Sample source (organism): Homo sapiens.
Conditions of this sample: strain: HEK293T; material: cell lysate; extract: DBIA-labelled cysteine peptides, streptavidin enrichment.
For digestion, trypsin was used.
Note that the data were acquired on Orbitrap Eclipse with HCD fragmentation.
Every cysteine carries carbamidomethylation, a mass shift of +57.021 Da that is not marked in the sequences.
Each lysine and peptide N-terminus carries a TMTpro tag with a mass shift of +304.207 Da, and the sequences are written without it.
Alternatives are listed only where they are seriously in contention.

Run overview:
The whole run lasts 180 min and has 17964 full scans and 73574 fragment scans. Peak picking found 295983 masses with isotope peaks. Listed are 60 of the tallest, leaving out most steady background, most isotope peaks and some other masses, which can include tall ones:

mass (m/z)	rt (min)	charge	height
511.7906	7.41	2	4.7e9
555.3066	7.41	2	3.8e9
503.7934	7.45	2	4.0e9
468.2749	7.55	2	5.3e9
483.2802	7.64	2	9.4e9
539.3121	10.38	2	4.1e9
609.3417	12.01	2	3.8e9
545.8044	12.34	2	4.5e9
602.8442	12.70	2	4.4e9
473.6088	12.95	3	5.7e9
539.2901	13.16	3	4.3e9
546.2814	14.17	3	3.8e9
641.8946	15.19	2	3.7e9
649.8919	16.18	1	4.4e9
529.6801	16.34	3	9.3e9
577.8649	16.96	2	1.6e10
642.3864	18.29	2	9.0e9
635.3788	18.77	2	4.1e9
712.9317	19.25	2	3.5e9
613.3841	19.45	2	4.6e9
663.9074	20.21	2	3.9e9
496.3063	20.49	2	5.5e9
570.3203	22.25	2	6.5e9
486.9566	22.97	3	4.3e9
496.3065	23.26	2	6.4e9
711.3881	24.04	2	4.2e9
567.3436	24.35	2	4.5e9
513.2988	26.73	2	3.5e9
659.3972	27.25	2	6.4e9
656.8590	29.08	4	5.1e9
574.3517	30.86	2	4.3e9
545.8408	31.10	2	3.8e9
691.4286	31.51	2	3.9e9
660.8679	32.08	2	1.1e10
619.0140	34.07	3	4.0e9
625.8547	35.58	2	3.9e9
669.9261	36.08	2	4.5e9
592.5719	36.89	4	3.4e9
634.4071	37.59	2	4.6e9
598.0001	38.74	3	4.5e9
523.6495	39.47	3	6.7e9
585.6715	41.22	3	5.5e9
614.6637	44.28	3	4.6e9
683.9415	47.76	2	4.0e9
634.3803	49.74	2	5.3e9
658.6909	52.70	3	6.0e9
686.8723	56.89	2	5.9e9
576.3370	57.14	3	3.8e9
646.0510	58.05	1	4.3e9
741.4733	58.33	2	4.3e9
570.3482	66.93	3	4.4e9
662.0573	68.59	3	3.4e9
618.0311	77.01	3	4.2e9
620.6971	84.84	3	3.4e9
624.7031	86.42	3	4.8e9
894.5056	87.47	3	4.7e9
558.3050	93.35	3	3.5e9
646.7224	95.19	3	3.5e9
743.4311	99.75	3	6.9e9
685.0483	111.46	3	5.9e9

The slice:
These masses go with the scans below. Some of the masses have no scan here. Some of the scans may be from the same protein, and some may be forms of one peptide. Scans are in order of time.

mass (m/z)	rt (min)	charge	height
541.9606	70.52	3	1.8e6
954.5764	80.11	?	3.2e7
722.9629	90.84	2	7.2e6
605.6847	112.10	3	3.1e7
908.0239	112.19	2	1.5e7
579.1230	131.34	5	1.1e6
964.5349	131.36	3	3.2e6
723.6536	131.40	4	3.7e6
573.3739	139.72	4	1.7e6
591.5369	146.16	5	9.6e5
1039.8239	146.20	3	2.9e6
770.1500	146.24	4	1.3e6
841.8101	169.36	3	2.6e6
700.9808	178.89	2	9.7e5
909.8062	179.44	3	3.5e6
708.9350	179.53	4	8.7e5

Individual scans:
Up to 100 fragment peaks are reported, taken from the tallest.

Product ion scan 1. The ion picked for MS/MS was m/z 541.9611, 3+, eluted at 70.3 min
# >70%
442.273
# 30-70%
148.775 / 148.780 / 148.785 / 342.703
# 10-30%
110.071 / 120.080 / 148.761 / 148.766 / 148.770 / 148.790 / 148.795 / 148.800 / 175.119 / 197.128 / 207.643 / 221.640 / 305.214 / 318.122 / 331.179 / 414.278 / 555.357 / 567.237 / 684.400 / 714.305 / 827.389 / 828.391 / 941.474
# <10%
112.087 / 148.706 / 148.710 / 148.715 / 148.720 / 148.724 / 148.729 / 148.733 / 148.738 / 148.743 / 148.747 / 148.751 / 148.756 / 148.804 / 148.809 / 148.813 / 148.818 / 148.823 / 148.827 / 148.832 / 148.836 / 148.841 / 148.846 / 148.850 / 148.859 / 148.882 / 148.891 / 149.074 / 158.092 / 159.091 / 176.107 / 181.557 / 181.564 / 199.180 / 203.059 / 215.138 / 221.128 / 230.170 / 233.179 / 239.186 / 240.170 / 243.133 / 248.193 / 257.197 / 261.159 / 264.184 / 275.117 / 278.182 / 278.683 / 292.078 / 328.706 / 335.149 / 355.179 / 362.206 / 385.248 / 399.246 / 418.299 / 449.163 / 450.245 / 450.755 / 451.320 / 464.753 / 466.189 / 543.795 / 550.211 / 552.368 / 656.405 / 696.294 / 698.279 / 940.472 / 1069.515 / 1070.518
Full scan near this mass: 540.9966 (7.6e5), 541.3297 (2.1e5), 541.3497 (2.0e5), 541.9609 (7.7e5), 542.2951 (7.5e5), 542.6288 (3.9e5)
Top hit: HLEILFTMCR
Chance of being right: 99%
Runners-up: none
From: Importin-8 (IPO8, O15397)
Peak labels:
m/z 175.119: y(1)
m/z 335.149: y(2)
m/z 466.189: y(3)
m/z 567.237: y(4)
m/z 714.305: y(5)
m/z 827.389: y(6)
m/z 940.472: y(7)
m/z 1069.515: y(8)
m/z 442.273: b(1)
m/z 221.640: b(1)(2+)
m/z 555.357: b(2)
m/z 278.182: b(2)(2+)
m/z 684.400: b(3)
m/z 342.703: b(3)(2+)
m/z 399.246: b(4)(2+)
m/z 158.092: y(1)-NH3
m/z 318.122: y(2)-NH3
m/z 449.163: y(3)-NH3
m/z 550.211: y(4)-NH3
m/z 275.117: y(4)-H2O(2+)
m/z 696.294: y(5)-H2O
m/z 414.278: a(1)
m/z 656.405: a(3)
m/z 215.138: internal-LE-CO
m/z 243.133: internal-LE
m/z 261.159: internal-LF
m/z 292.078: internal-MC
m/z 362.206: internal-LFT
m/z 110.071: immonium H
m/z 112.087: immonium R-NH3
m/z 120.080: immonium F
m/z 305.214: intact tag
m/z 828.391: y(6) 13C

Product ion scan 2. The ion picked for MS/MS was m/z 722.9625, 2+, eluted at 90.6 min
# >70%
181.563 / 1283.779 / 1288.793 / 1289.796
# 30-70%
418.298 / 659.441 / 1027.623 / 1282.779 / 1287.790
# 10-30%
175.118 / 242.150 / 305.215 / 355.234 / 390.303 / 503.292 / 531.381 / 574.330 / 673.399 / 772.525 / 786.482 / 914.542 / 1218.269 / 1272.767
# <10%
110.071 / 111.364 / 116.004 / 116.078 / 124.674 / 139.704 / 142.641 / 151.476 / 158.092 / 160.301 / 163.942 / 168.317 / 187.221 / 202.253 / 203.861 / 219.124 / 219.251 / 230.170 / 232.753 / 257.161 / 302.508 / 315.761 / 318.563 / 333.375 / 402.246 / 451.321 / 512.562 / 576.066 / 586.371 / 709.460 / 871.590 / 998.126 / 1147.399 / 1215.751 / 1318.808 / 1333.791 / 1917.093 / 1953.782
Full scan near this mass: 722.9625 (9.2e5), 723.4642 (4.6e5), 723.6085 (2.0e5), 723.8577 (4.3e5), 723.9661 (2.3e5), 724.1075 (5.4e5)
Top hit: ILQLVATGAVR
Chance of being right: 99%
Runners-up: none
From: Glutamine--tRNA ligase (QARS1, P47897)
Peak labels:
m/z 175.118: y(1)
m/z 402.246: y(4)
m/z 503.292: y(5)
m/z 574.330: y(6)
m/z 673.399: y(7)
m/z 786.482: y(8)
m/z 914.542: y(9)
m/z 1027.623: y(10)
m/z 418.298: b(1)
m/z 531.381: b(2)
m/z 659.441: b(3)
m/z 772.525: b(4)
m/z 871.590: b(5)
m/z 158.092: y(1)-NH3
m/z 257.161: y(2)-NH3
m/z 390.303: a(1)
m/z 355.234: internal-LQL
m/z 305.215: intact tag

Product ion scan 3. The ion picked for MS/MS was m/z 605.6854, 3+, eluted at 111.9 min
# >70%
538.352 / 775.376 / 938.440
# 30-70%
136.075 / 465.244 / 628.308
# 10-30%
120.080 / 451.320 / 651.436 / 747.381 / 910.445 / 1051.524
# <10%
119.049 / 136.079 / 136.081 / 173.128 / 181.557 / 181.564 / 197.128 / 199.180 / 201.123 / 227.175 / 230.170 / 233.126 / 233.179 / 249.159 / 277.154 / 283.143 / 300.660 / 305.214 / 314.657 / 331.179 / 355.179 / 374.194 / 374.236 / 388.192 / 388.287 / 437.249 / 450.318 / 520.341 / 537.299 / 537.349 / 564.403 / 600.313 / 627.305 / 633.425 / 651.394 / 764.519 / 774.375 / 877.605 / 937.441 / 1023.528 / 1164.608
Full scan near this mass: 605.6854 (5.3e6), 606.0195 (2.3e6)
Top hit: CYFYLLISK
Chance of being right: 99%
Runners-up: none
From: BRCA2 and CDKN1A-interacting protein (BCCIP, Q9P287)
Peak labels:
m/z 451.320: y(1)
m/z 538.352: y(2)
m/z 651.436: y(3)
m/z 764.519: y(4)
m/z 877.605: y(5)
m/z 465.244: b(1)
m/z 628.308: b(2)
m/z 775.376: b(3)
m/z 938.440: b(4)
m/z 1051.524: b(5)
m/z 1164.608: b(6)
m/z 520.341: y(2)-H2O
m/z 633.425: y(3)-H2O
m/z 437.249: a(1)
m/z 600.313: a(2)
m/z 747.381: a(3)
m/z 910.445: a(4)
m/z 1023.528: a(5)
m/z 173.128: internal-IS-CO
m/z 199.180: internal-LL-CO
m/z 201.123: internal-IS
m/z 227.175: internal-LL
m/z 249.159: internal-YL-CO
m/z 277.154: internal-YL
m/z 120.080: immonium F
m/z 136.075: immonium Y
m/z 305.214: intact tag

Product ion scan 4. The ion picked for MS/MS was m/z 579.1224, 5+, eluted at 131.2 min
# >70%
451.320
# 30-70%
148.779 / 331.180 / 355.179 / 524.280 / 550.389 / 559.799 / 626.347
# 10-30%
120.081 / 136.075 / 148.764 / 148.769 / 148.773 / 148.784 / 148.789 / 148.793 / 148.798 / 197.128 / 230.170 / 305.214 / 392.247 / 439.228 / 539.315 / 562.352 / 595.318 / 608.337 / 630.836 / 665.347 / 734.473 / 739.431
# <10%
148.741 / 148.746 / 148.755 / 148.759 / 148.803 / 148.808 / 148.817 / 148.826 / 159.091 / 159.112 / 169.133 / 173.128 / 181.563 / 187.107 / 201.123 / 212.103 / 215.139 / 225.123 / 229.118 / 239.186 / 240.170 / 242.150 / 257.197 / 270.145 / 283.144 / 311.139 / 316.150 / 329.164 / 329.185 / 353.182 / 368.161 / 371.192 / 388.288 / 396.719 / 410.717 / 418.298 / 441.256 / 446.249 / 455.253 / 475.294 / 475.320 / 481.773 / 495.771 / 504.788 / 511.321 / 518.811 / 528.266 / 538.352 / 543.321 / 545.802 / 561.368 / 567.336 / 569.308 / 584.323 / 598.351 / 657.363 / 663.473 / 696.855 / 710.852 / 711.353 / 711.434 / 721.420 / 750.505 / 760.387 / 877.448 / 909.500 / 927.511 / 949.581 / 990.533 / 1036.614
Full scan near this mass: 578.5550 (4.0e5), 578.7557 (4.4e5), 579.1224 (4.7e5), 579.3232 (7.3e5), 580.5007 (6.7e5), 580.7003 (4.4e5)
Top hit: THNYGIGAAACVYFGIAASLVK
Chance of being right: 99%
Runners-up: none
From: NADH dehydrogenase [ubiquinone] 1 alpha subcomplex subunit 11 (NDUFA11, Q86Y39)
Peak labels:
m/z 451.320: y(1)
m/z 550.389: y(2)
m/z 663.473: y(3)
m/z 750.505: y(4)
m/z 543.321: b(2)
m/z 657.363: b(3)
m/z 329.185: b(3)(2+)
m/z 410.717: b(4)(2+)
m/z 877.448: b(5)
m/z 439.228: b(5)(2+)
m/z 990.533: b(6)
m/z 495.771: b(6)(2+)
m/z 524.280: b(7)(2+)
m/z 559.799: b(8)(2+)
m/z 595.318: b(9)(2+)
m/z 630.836: b(10)(2+)
m/z 710.852: b(11)(2+)
m/z 760.387: b(12)(2+)
m/z 242.150: internal-IGA
m/z 368.161: internal-YFG
m/z 120.081: immonium F
m/z 136.075: immonium Y
m/z 305.214: intact tag
m/z 711.353: b(11)(2+) 13C

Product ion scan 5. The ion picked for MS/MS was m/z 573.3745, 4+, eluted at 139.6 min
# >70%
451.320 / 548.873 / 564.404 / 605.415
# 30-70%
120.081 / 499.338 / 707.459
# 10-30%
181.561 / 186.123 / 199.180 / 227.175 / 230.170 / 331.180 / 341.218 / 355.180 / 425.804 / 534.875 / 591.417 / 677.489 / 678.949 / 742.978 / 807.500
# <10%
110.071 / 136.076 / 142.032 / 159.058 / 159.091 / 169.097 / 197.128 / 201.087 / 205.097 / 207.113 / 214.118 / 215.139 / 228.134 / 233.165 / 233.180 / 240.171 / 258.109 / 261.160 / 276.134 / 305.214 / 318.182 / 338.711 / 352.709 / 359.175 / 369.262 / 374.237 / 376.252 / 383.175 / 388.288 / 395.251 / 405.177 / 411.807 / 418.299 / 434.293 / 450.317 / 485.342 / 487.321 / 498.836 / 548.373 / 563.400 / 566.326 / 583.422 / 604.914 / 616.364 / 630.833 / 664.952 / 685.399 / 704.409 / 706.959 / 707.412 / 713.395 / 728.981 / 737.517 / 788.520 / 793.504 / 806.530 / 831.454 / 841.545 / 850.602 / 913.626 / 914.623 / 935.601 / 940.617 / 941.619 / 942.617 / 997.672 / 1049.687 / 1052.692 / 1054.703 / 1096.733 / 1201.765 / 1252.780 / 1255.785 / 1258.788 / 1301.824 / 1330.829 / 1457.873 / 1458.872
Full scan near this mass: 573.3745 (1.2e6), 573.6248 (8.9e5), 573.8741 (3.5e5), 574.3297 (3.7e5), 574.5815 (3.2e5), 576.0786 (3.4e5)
Top hit: KLFVLFGAEILK
Chance of being right: 99%
Runners-up: none
From: Transaldolase (TALDO1, P37837)
Peak labels:
m/z 451.320: y(1)
m/z 564.404: y(2)
m/z 677.489: y(3)
m/z 806.530: y(4)
m/z 737.517: b(1)
m/z 369.262: b(1)(2+)
m/z 850.602: b(2)
m/z 425.804: b(2)(2+)
m/z 997.672: b(3)
m/z 499.338: b(3)(2+)
m/z 1096.733: b(4)
m/z 548.873: b(4)(2+)
m/z 605.415: b(5)(2+)
m/z 678.949: b(6)(2+)
m/z 707.459: b(7)(2+)
m/z 742.978: b(8)(2+)
m/z 807.500: b(9)(2+)
m/z 434.293: y(1)-NH3
m/z 788.520: y(4)-H2O
m/z 199.180: internal-IL-CO
m/z 201.087: internal-AE
m/z 205.097: internal-FG
m/z 227.175: internal-IL
m/z 233.165: internal-LF-CO
m/z 258.109: internal-GAE
m/z 261.160: internal-LF
m/z 276.134: internal-FGA
m/z 318.182: internal-LFG
m/z 405.177: internal-FGAE
m/z 120.081: immonium F
m/z 305.214: intact tag

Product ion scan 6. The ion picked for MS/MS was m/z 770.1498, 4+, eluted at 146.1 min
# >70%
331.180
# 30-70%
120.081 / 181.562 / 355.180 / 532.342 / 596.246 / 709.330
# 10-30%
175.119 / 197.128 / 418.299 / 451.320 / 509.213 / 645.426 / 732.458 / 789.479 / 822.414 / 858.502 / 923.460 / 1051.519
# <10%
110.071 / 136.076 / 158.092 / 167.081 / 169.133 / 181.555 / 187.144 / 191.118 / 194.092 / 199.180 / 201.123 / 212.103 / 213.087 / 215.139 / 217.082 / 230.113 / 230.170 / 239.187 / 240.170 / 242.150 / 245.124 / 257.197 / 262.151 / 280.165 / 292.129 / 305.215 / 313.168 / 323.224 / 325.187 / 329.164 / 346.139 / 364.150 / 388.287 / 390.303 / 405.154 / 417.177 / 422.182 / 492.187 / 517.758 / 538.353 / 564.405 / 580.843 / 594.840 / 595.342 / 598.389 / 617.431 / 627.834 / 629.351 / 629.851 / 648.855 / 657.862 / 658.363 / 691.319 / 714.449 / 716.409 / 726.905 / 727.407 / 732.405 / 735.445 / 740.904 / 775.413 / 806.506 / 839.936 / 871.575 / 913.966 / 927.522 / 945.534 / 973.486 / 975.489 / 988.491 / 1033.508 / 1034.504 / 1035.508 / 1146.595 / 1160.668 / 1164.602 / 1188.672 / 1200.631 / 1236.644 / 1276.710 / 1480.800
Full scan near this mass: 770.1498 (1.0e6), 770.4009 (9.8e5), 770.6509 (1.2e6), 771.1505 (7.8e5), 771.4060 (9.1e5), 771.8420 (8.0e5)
Top hit: unidentified

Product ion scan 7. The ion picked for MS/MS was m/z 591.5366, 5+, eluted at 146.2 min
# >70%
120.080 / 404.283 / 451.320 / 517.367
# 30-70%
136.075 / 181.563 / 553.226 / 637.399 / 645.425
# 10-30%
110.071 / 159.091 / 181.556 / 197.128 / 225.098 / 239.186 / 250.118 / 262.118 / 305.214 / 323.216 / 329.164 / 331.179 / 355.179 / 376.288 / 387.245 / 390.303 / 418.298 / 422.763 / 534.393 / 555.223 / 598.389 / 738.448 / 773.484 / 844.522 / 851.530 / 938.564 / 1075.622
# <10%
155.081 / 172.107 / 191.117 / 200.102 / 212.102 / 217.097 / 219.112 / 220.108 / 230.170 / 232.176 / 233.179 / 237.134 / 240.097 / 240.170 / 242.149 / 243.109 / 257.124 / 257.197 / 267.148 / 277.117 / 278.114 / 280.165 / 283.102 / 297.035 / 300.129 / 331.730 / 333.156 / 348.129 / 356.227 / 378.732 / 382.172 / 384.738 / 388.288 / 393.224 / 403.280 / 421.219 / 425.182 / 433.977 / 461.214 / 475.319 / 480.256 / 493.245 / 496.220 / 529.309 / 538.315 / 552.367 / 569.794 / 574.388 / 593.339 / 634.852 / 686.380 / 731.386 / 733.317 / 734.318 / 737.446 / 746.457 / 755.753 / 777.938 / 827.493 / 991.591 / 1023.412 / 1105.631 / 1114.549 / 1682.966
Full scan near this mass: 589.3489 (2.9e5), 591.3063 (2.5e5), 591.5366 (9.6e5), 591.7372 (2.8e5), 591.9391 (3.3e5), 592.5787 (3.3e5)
Top hit: VLQQAFNYLNQGVVHSITWK
Chance of being right: 99%
Runners-up: none
From: Importin-8 (IPO8, O15397)
Peak labels:
m/z 451.320: y(1)
m/z 637.399: y(2)
m/z 738.448: y(3)
m/z 851.530: y(4)
m/z 938.564: y(5)
m/z 1075.622: y(6)
m/z 538.315: y(6)(2+)
m/z 404.283: b(1)
m/z 517.367: b(2)
m/z 645.425: b(3)
m/z 773.484: b(4)
m/z 844.522: b(5)
m/z 991.591: b(6)
m/z 1105.631: b(7)
m/z 529.309: y(6)-H2O(2+)
m/z 777.938: y(11)-H2O(2+)
m/z 827.493: b(5)-NH3
m/z 376.288: a(1)
m/z 172.107: internal-QA-CO
m/z 191.117: internal-AF-CO
m/z 200.102: internal-QA
m/z 219.112: internal-AF
m/z 225.098: internal-HS
m/z 237.134: internal-VH
m/z 242.149: internal-LQ
m/z 243.109: internal-NQ
m/z 250.118: internal-NY-CO
m/z 257.124: internal-QQ
m/z 262.118: internal-FN
m/z 278.114: internal-NY
m/z 300.129: internal-NQG
m/z 333.156: internal-AFN
m/z 393.224: internal-GVVH
m/z 425.182: internal-FNY
m/z 461.214: internal-QAFN
m/z 496.220: internal-AFNY
m/z 110.071: immonium H
m/z 120.080: immonium F
m/z 136.075: immonium Y
m/z 159.091: immonium W
m/z 305.214: intact tag

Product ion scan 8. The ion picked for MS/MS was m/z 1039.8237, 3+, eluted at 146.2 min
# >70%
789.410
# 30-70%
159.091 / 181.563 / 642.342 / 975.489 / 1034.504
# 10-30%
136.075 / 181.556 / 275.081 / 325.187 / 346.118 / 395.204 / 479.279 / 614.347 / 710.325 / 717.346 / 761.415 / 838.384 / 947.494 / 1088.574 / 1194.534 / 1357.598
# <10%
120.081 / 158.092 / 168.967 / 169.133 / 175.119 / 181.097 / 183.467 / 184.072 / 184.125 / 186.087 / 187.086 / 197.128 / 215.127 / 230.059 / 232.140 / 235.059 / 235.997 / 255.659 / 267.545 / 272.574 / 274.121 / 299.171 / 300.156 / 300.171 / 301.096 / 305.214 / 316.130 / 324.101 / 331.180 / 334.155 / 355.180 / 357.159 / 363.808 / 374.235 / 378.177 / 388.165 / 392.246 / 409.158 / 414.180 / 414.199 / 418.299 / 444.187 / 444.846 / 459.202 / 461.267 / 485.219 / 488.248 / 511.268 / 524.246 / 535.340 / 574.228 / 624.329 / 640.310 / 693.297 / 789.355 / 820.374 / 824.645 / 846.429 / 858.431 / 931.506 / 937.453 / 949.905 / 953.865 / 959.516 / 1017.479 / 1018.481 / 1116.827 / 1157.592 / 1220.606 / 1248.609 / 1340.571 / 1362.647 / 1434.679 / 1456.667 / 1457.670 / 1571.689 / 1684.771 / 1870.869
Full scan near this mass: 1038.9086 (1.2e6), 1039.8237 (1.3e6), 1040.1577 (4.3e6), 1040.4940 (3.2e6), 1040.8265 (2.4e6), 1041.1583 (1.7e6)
Top hit: SSYFWLCNALDVYCPVQWEYGR
Chance of being right: 99%
Runners-up: none
From: Glutamine--tRNA ligase (QARS1, P47897)
Peak labels:
m/z 175.119: y(1)
m/z 232.140: y(2)
m/z 395.204: y(3)
m/z 524.246: y(4)
m/z 710.325: y(5)
m/z 838.384: y(6)
m/z 937.453: y(7)
m/z 1034.504: y(8)
m/z 1194.534: y(9)
m/z 1357.598: y(10)
m/z 1456.667: y(11)
m/z 1571.689: y(12)
m/z 1684.771: y(13)
m/z 392.246: b(1)
m/z 479.279: b(2)
m/z 642.342: b(3)
m/z 789.410: b(4)
m/z 975.489: b(5)
m/z 1088.574: b(6)
m/z 1248.609: b(7)
m/z 1362.647: b(8)
m/z 158.092: y(1)-NH3
m/z 378.177: y(3)-NH3
m/z 693.297: y(5)-NH3
m/z 820.374: y(6)-H2O
m/z 1017.479: y(8)-NH3
m/z 1340.571: y(10)-NH3
m/z 461.267: b(2)-H2O
m/z 624.329: b(3)-H2O
m/z 614.347: a(3)
m/z 761.415: a(4)
m/z 947.494: a(5)
m/z 1220.606: a(7)
m/z 169.133: internal-PV-CO
m/z 186.087: internal-NA
m/z 197.128: internal-PV
m/z 274.121: internal-LC
m/z 275.081: internal-CN
m/z 299.171: internal-NAL
m/z 300.156: internal-ALD
m/z 300.171: internal-WL
m/z 316.130: internal-WE
m/z 324.101: internal-YC
m/z 325.187: internal-PVQ
m/z 334.155: internal-FW
m/z 346.118: internal-CNA
m/z 357.159: internal-CPV
m/z 388.165: internal-LCN
m/z 414.199: internal-NALD
m/z 444.187: internal-QWE
m/z 459.202: internal-LCNA
m/z 485.219: internal-CPVQ
m/z 511.268: internal-PVQW
m/z 640.310: internal-PVQWE
m/z 120.081: immonium F
m/z 136.075: immonium Y
m/z 159.091: immonium W
m/z 305.214: intact tag
m/z 1018.481: y(8)-NH3 13C
m/z 1457.670: y(11) 13C

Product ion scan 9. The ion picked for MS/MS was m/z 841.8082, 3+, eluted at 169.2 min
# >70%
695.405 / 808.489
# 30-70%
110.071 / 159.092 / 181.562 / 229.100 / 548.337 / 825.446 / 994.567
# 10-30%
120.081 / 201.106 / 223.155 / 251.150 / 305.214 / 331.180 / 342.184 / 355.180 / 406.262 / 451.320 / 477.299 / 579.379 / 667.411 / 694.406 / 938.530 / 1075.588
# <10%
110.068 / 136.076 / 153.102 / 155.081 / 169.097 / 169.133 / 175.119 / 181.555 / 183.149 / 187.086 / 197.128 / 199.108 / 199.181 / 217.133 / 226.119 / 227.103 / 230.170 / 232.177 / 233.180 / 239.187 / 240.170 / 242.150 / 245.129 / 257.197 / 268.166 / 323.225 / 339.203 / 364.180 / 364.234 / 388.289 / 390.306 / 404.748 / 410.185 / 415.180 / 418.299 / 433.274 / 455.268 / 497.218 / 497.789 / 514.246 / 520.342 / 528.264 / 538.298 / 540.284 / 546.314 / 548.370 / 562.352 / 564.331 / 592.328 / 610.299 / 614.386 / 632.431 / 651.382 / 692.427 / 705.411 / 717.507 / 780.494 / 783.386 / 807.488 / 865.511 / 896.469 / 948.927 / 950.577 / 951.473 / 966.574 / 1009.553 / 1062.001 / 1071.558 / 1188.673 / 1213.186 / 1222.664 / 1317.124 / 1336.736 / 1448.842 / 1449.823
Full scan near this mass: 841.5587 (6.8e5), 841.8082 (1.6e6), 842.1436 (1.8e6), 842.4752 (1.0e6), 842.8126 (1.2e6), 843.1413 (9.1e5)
Top hit: TAAFIWPMLIHIMDQK
Chance of being right: 99%
Runners-up: none
From: ATP-dependent RNA helicase DDX42 (DDX42, Q86XP3)
Peak labels:
m/z 451.320: y(1)
m/z 579.379: y(2)
m/z 694.406: y(3)
m/z 825.446: y(4)
m/z 938.530: y(5)
m/z 1075.588: y(6)
m/z 538.298: y(6)(2+)
m/z 1188.673: y(7)
m/z 651.382: y(8)(2+)
m/z 406.262: b(1)
m/z 477.299: b(2)
m/z 548.337: b(3)
m/z 695.405: b(4)
m/z 808.489: b(5)
m/z 994.567: b(6)
m/z 1222.664: b(8)
m/z 1448.842: b(10)
m/z 562.352: y(2)-NH3
m/z 520.342: a(3)
m/z 667.411: a(4)
m/z 780.494: a(5)
m/z 966.574: a(6)
m/z 201.106: internal-PM-CO
m/z 223.155: internal-IH-CO
m/z 229.100: internal-PM
m/z 251.150: internal-IH
m/z 342.184: internal-PML
m/z 364.234: internal-LIH
m/z 415.180: internal-WPM
m/z 455.268: internal-PMLI
m/z 497.218: internal-HIMD
m/z 528.264: internal-IWPM
m/z 592.328: internal-PMLIH
m/z 705.411: internal-PMLIHI
m/z 110.071: immonium H
m/z 120.081: immonium F
m/z 159.092: immonium W
m/z 305.214: intact tag

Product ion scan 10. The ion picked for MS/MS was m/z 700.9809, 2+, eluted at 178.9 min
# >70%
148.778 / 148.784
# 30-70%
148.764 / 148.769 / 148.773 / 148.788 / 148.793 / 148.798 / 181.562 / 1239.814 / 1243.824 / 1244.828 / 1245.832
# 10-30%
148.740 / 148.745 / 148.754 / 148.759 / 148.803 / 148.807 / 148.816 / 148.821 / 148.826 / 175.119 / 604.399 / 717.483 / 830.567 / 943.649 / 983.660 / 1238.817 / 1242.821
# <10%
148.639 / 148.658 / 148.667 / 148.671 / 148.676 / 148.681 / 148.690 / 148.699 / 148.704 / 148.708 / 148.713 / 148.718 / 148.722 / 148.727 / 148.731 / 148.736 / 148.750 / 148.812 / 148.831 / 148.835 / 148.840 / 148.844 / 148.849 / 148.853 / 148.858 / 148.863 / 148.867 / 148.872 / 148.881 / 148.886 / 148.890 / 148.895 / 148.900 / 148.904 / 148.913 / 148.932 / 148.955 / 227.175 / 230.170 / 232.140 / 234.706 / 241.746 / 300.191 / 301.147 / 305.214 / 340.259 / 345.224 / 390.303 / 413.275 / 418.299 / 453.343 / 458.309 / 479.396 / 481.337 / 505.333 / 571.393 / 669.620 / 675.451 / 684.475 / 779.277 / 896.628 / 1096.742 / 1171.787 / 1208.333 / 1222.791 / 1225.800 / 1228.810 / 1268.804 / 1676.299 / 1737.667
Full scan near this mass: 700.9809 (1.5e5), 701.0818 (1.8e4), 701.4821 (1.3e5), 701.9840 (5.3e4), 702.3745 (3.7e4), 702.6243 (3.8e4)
Top hit: LSVLLLLLGR
Chance of being right: 90%
Runners-up: none
From: Transmembrane protein 250 (TMEM250, H0YL14)
Peak labels:
m/z 175.119: y(1)
m/z 232.140: y(2)
m/z 345.224: y(3)
m/z 458.309: y(4)
m/z 571.393: y(5)
m/z 684.475: y(6)
m/z 896.628: y(8)
m/z 983.660: y(9)
m/z 418.299: b(1)
m/z 505.333: b(2)
m/z 604.399: b(3)
m/z 717.483: b(4)
m/z 830.567: b(5)
m/z 943.649: b(6)
m/z 390.303: a(1)
m/z 305.214: intact tag

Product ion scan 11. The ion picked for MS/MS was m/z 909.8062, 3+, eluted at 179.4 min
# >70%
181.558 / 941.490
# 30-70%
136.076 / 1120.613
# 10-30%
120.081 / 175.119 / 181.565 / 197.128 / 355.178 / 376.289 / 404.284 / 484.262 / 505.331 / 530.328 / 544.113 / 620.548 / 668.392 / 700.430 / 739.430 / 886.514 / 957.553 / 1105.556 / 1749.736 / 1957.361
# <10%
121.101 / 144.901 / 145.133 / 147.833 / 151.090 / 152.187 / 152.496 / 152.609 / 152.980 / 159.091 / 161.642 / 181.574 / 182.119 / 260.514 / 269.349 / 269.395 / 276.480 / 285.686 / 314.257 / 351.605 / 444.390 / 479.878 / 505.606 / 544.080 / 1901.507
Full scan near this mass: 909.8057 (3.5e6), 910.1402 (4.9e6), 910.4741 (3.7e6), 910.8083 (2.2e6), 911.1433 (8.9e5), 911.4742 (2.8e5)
Top hit: VTYASDYFDQLYAWAVELIR
Chance of being right: 99%
Runners-up: none
From: Glutamine--tRNA ligase (QARS1, P47897)
Peak labels:
m/z 175.119: y(1)
m/z 530.328: y(4)
m/z 700.430: y(6)
m/z 886.514: y(7)
m/z 957.553: y(8)
m/z 1120.613: y(9)
m/z 404.284: b(1)
m/z 505.331: b(2)
m/z 668.392: b(3)
m/z 739.430: b(4)
m/z 941.490: b(6)
m/z 376.289: a(1)
m/z 120.081: immonium F
m/z 136.076: immonium Y
m/z 159.091: immonium W

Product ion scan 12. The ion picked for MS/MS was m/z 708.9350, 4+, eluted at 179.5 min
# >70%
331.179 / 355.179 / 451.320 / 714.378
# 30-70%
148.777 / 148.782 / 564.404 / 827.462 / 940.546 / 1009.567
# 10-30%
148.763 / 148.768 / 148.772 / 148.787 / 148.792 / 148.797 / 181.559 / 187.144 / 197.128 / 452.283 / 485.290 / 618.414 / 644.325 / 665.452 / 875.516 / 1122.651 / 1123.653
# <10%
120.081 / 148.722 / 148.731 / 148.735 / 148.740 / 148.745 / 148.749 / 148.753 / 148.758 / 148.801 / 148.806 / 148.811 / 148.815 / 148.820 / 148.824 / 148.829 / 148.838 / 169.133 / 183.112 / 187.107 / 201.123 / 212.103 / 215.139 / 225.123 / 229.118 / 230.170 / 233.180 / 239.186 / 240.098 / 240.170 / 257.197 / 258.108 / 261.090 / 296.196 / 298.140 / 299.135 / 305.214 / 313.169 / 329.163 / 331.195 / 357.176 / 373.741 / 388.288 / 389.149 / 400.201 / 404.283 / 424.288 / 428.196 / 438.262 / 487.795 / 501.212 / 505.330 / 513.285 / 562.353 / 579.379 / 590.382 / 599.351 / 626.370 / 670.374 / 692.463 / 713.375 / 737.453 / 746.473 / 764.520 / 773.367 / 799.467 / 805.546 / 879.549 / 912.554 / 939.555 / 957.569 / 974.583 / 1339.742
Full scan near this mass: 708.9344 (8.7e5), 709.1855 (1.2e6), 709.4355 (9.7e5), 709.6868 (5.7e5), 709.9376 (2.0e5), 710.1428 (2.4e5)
Top hit: VTLQEVLTLLPNSMALLLQK
Chance of being right: 99%
Runners-up: none
From: Focadhesin (FOCAD, Q5VW36)
Peak labels:
m/z 451.320: y(1)
m/z 579.379: y(2)
m/z 692.463: y(3)
m/z 805.546: y(4)
m/z 404.283: b(1)
m/z 505.330: b(2)
m/z 618.414: b(3)
m/z 746.473: b(4)
m/z 875.516: b(5)
m/z 974.583: b(6)
m/z 562.353: y(2)-NH3
m/z 305.214: intact tag

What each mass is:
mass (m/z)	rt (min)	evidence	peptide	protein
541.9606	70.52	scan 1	HLEILFTMCR	IPO8
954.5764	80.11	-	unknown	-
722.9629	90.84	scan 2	ILQLVATGAVR	QARS1
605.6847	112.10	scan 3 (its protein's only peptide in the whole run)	CYFYLLISK	BCCIP (rests on one peptide)
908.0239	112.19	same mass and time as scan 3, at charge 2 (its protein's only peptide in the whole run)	CYFYLLISK	BCCIP (rests on one peptide)
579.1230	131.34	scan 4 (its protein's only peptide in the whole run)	THNYGIGAAACVYFGIAASLVK	NDUFA11 (rests on one peptide)
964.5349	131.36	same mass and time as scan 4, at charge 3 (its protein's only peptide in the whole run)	THNYGIGAAACVYFGIAASLVK	NDUFA11 (rests on one peptide)
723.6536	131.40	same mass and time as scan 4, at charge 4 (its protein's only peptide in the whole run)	THNYGIGAAACVYFGIAASLVK	NDUFA11 (rests on one peptide)
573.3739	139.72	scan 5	KLFVLFGAEILK	TALDO1
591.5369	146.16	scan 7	VLQQAFNYLNQGVVHSITWK	IPO8
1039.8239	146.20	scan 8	SSYFWLCNALDVYCPVQWEYGR	QARS1
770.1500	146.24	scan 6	unknown	-
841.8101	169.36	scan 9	TAAFIWPMLIHIMDQK	DDX42
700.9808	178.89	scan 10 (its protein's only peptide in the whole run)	LSVLLLLLGR	TMEM250 (rests on one peptide)
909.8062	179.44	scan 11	VTYASDYFDQLYAWAVELIR	QARS1
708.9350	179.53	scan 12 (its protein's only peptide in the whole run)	VTLQEVLTLLPNSMALLLQK	FOCAD (rests on one peptide)

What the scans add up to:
- Scans 1 and 7: 2 peptides of Importin-8 (IPO8, O15397). These scans cover residues 322-341 and 714-723 of its 1037 residues.
- Scans 2, 8 and 11: 3 peptides of Glutamine--tRNA ligase (QARS1, P47897). These scans cover residues 332-351, 465-486 and 499-509 of its 775 residues.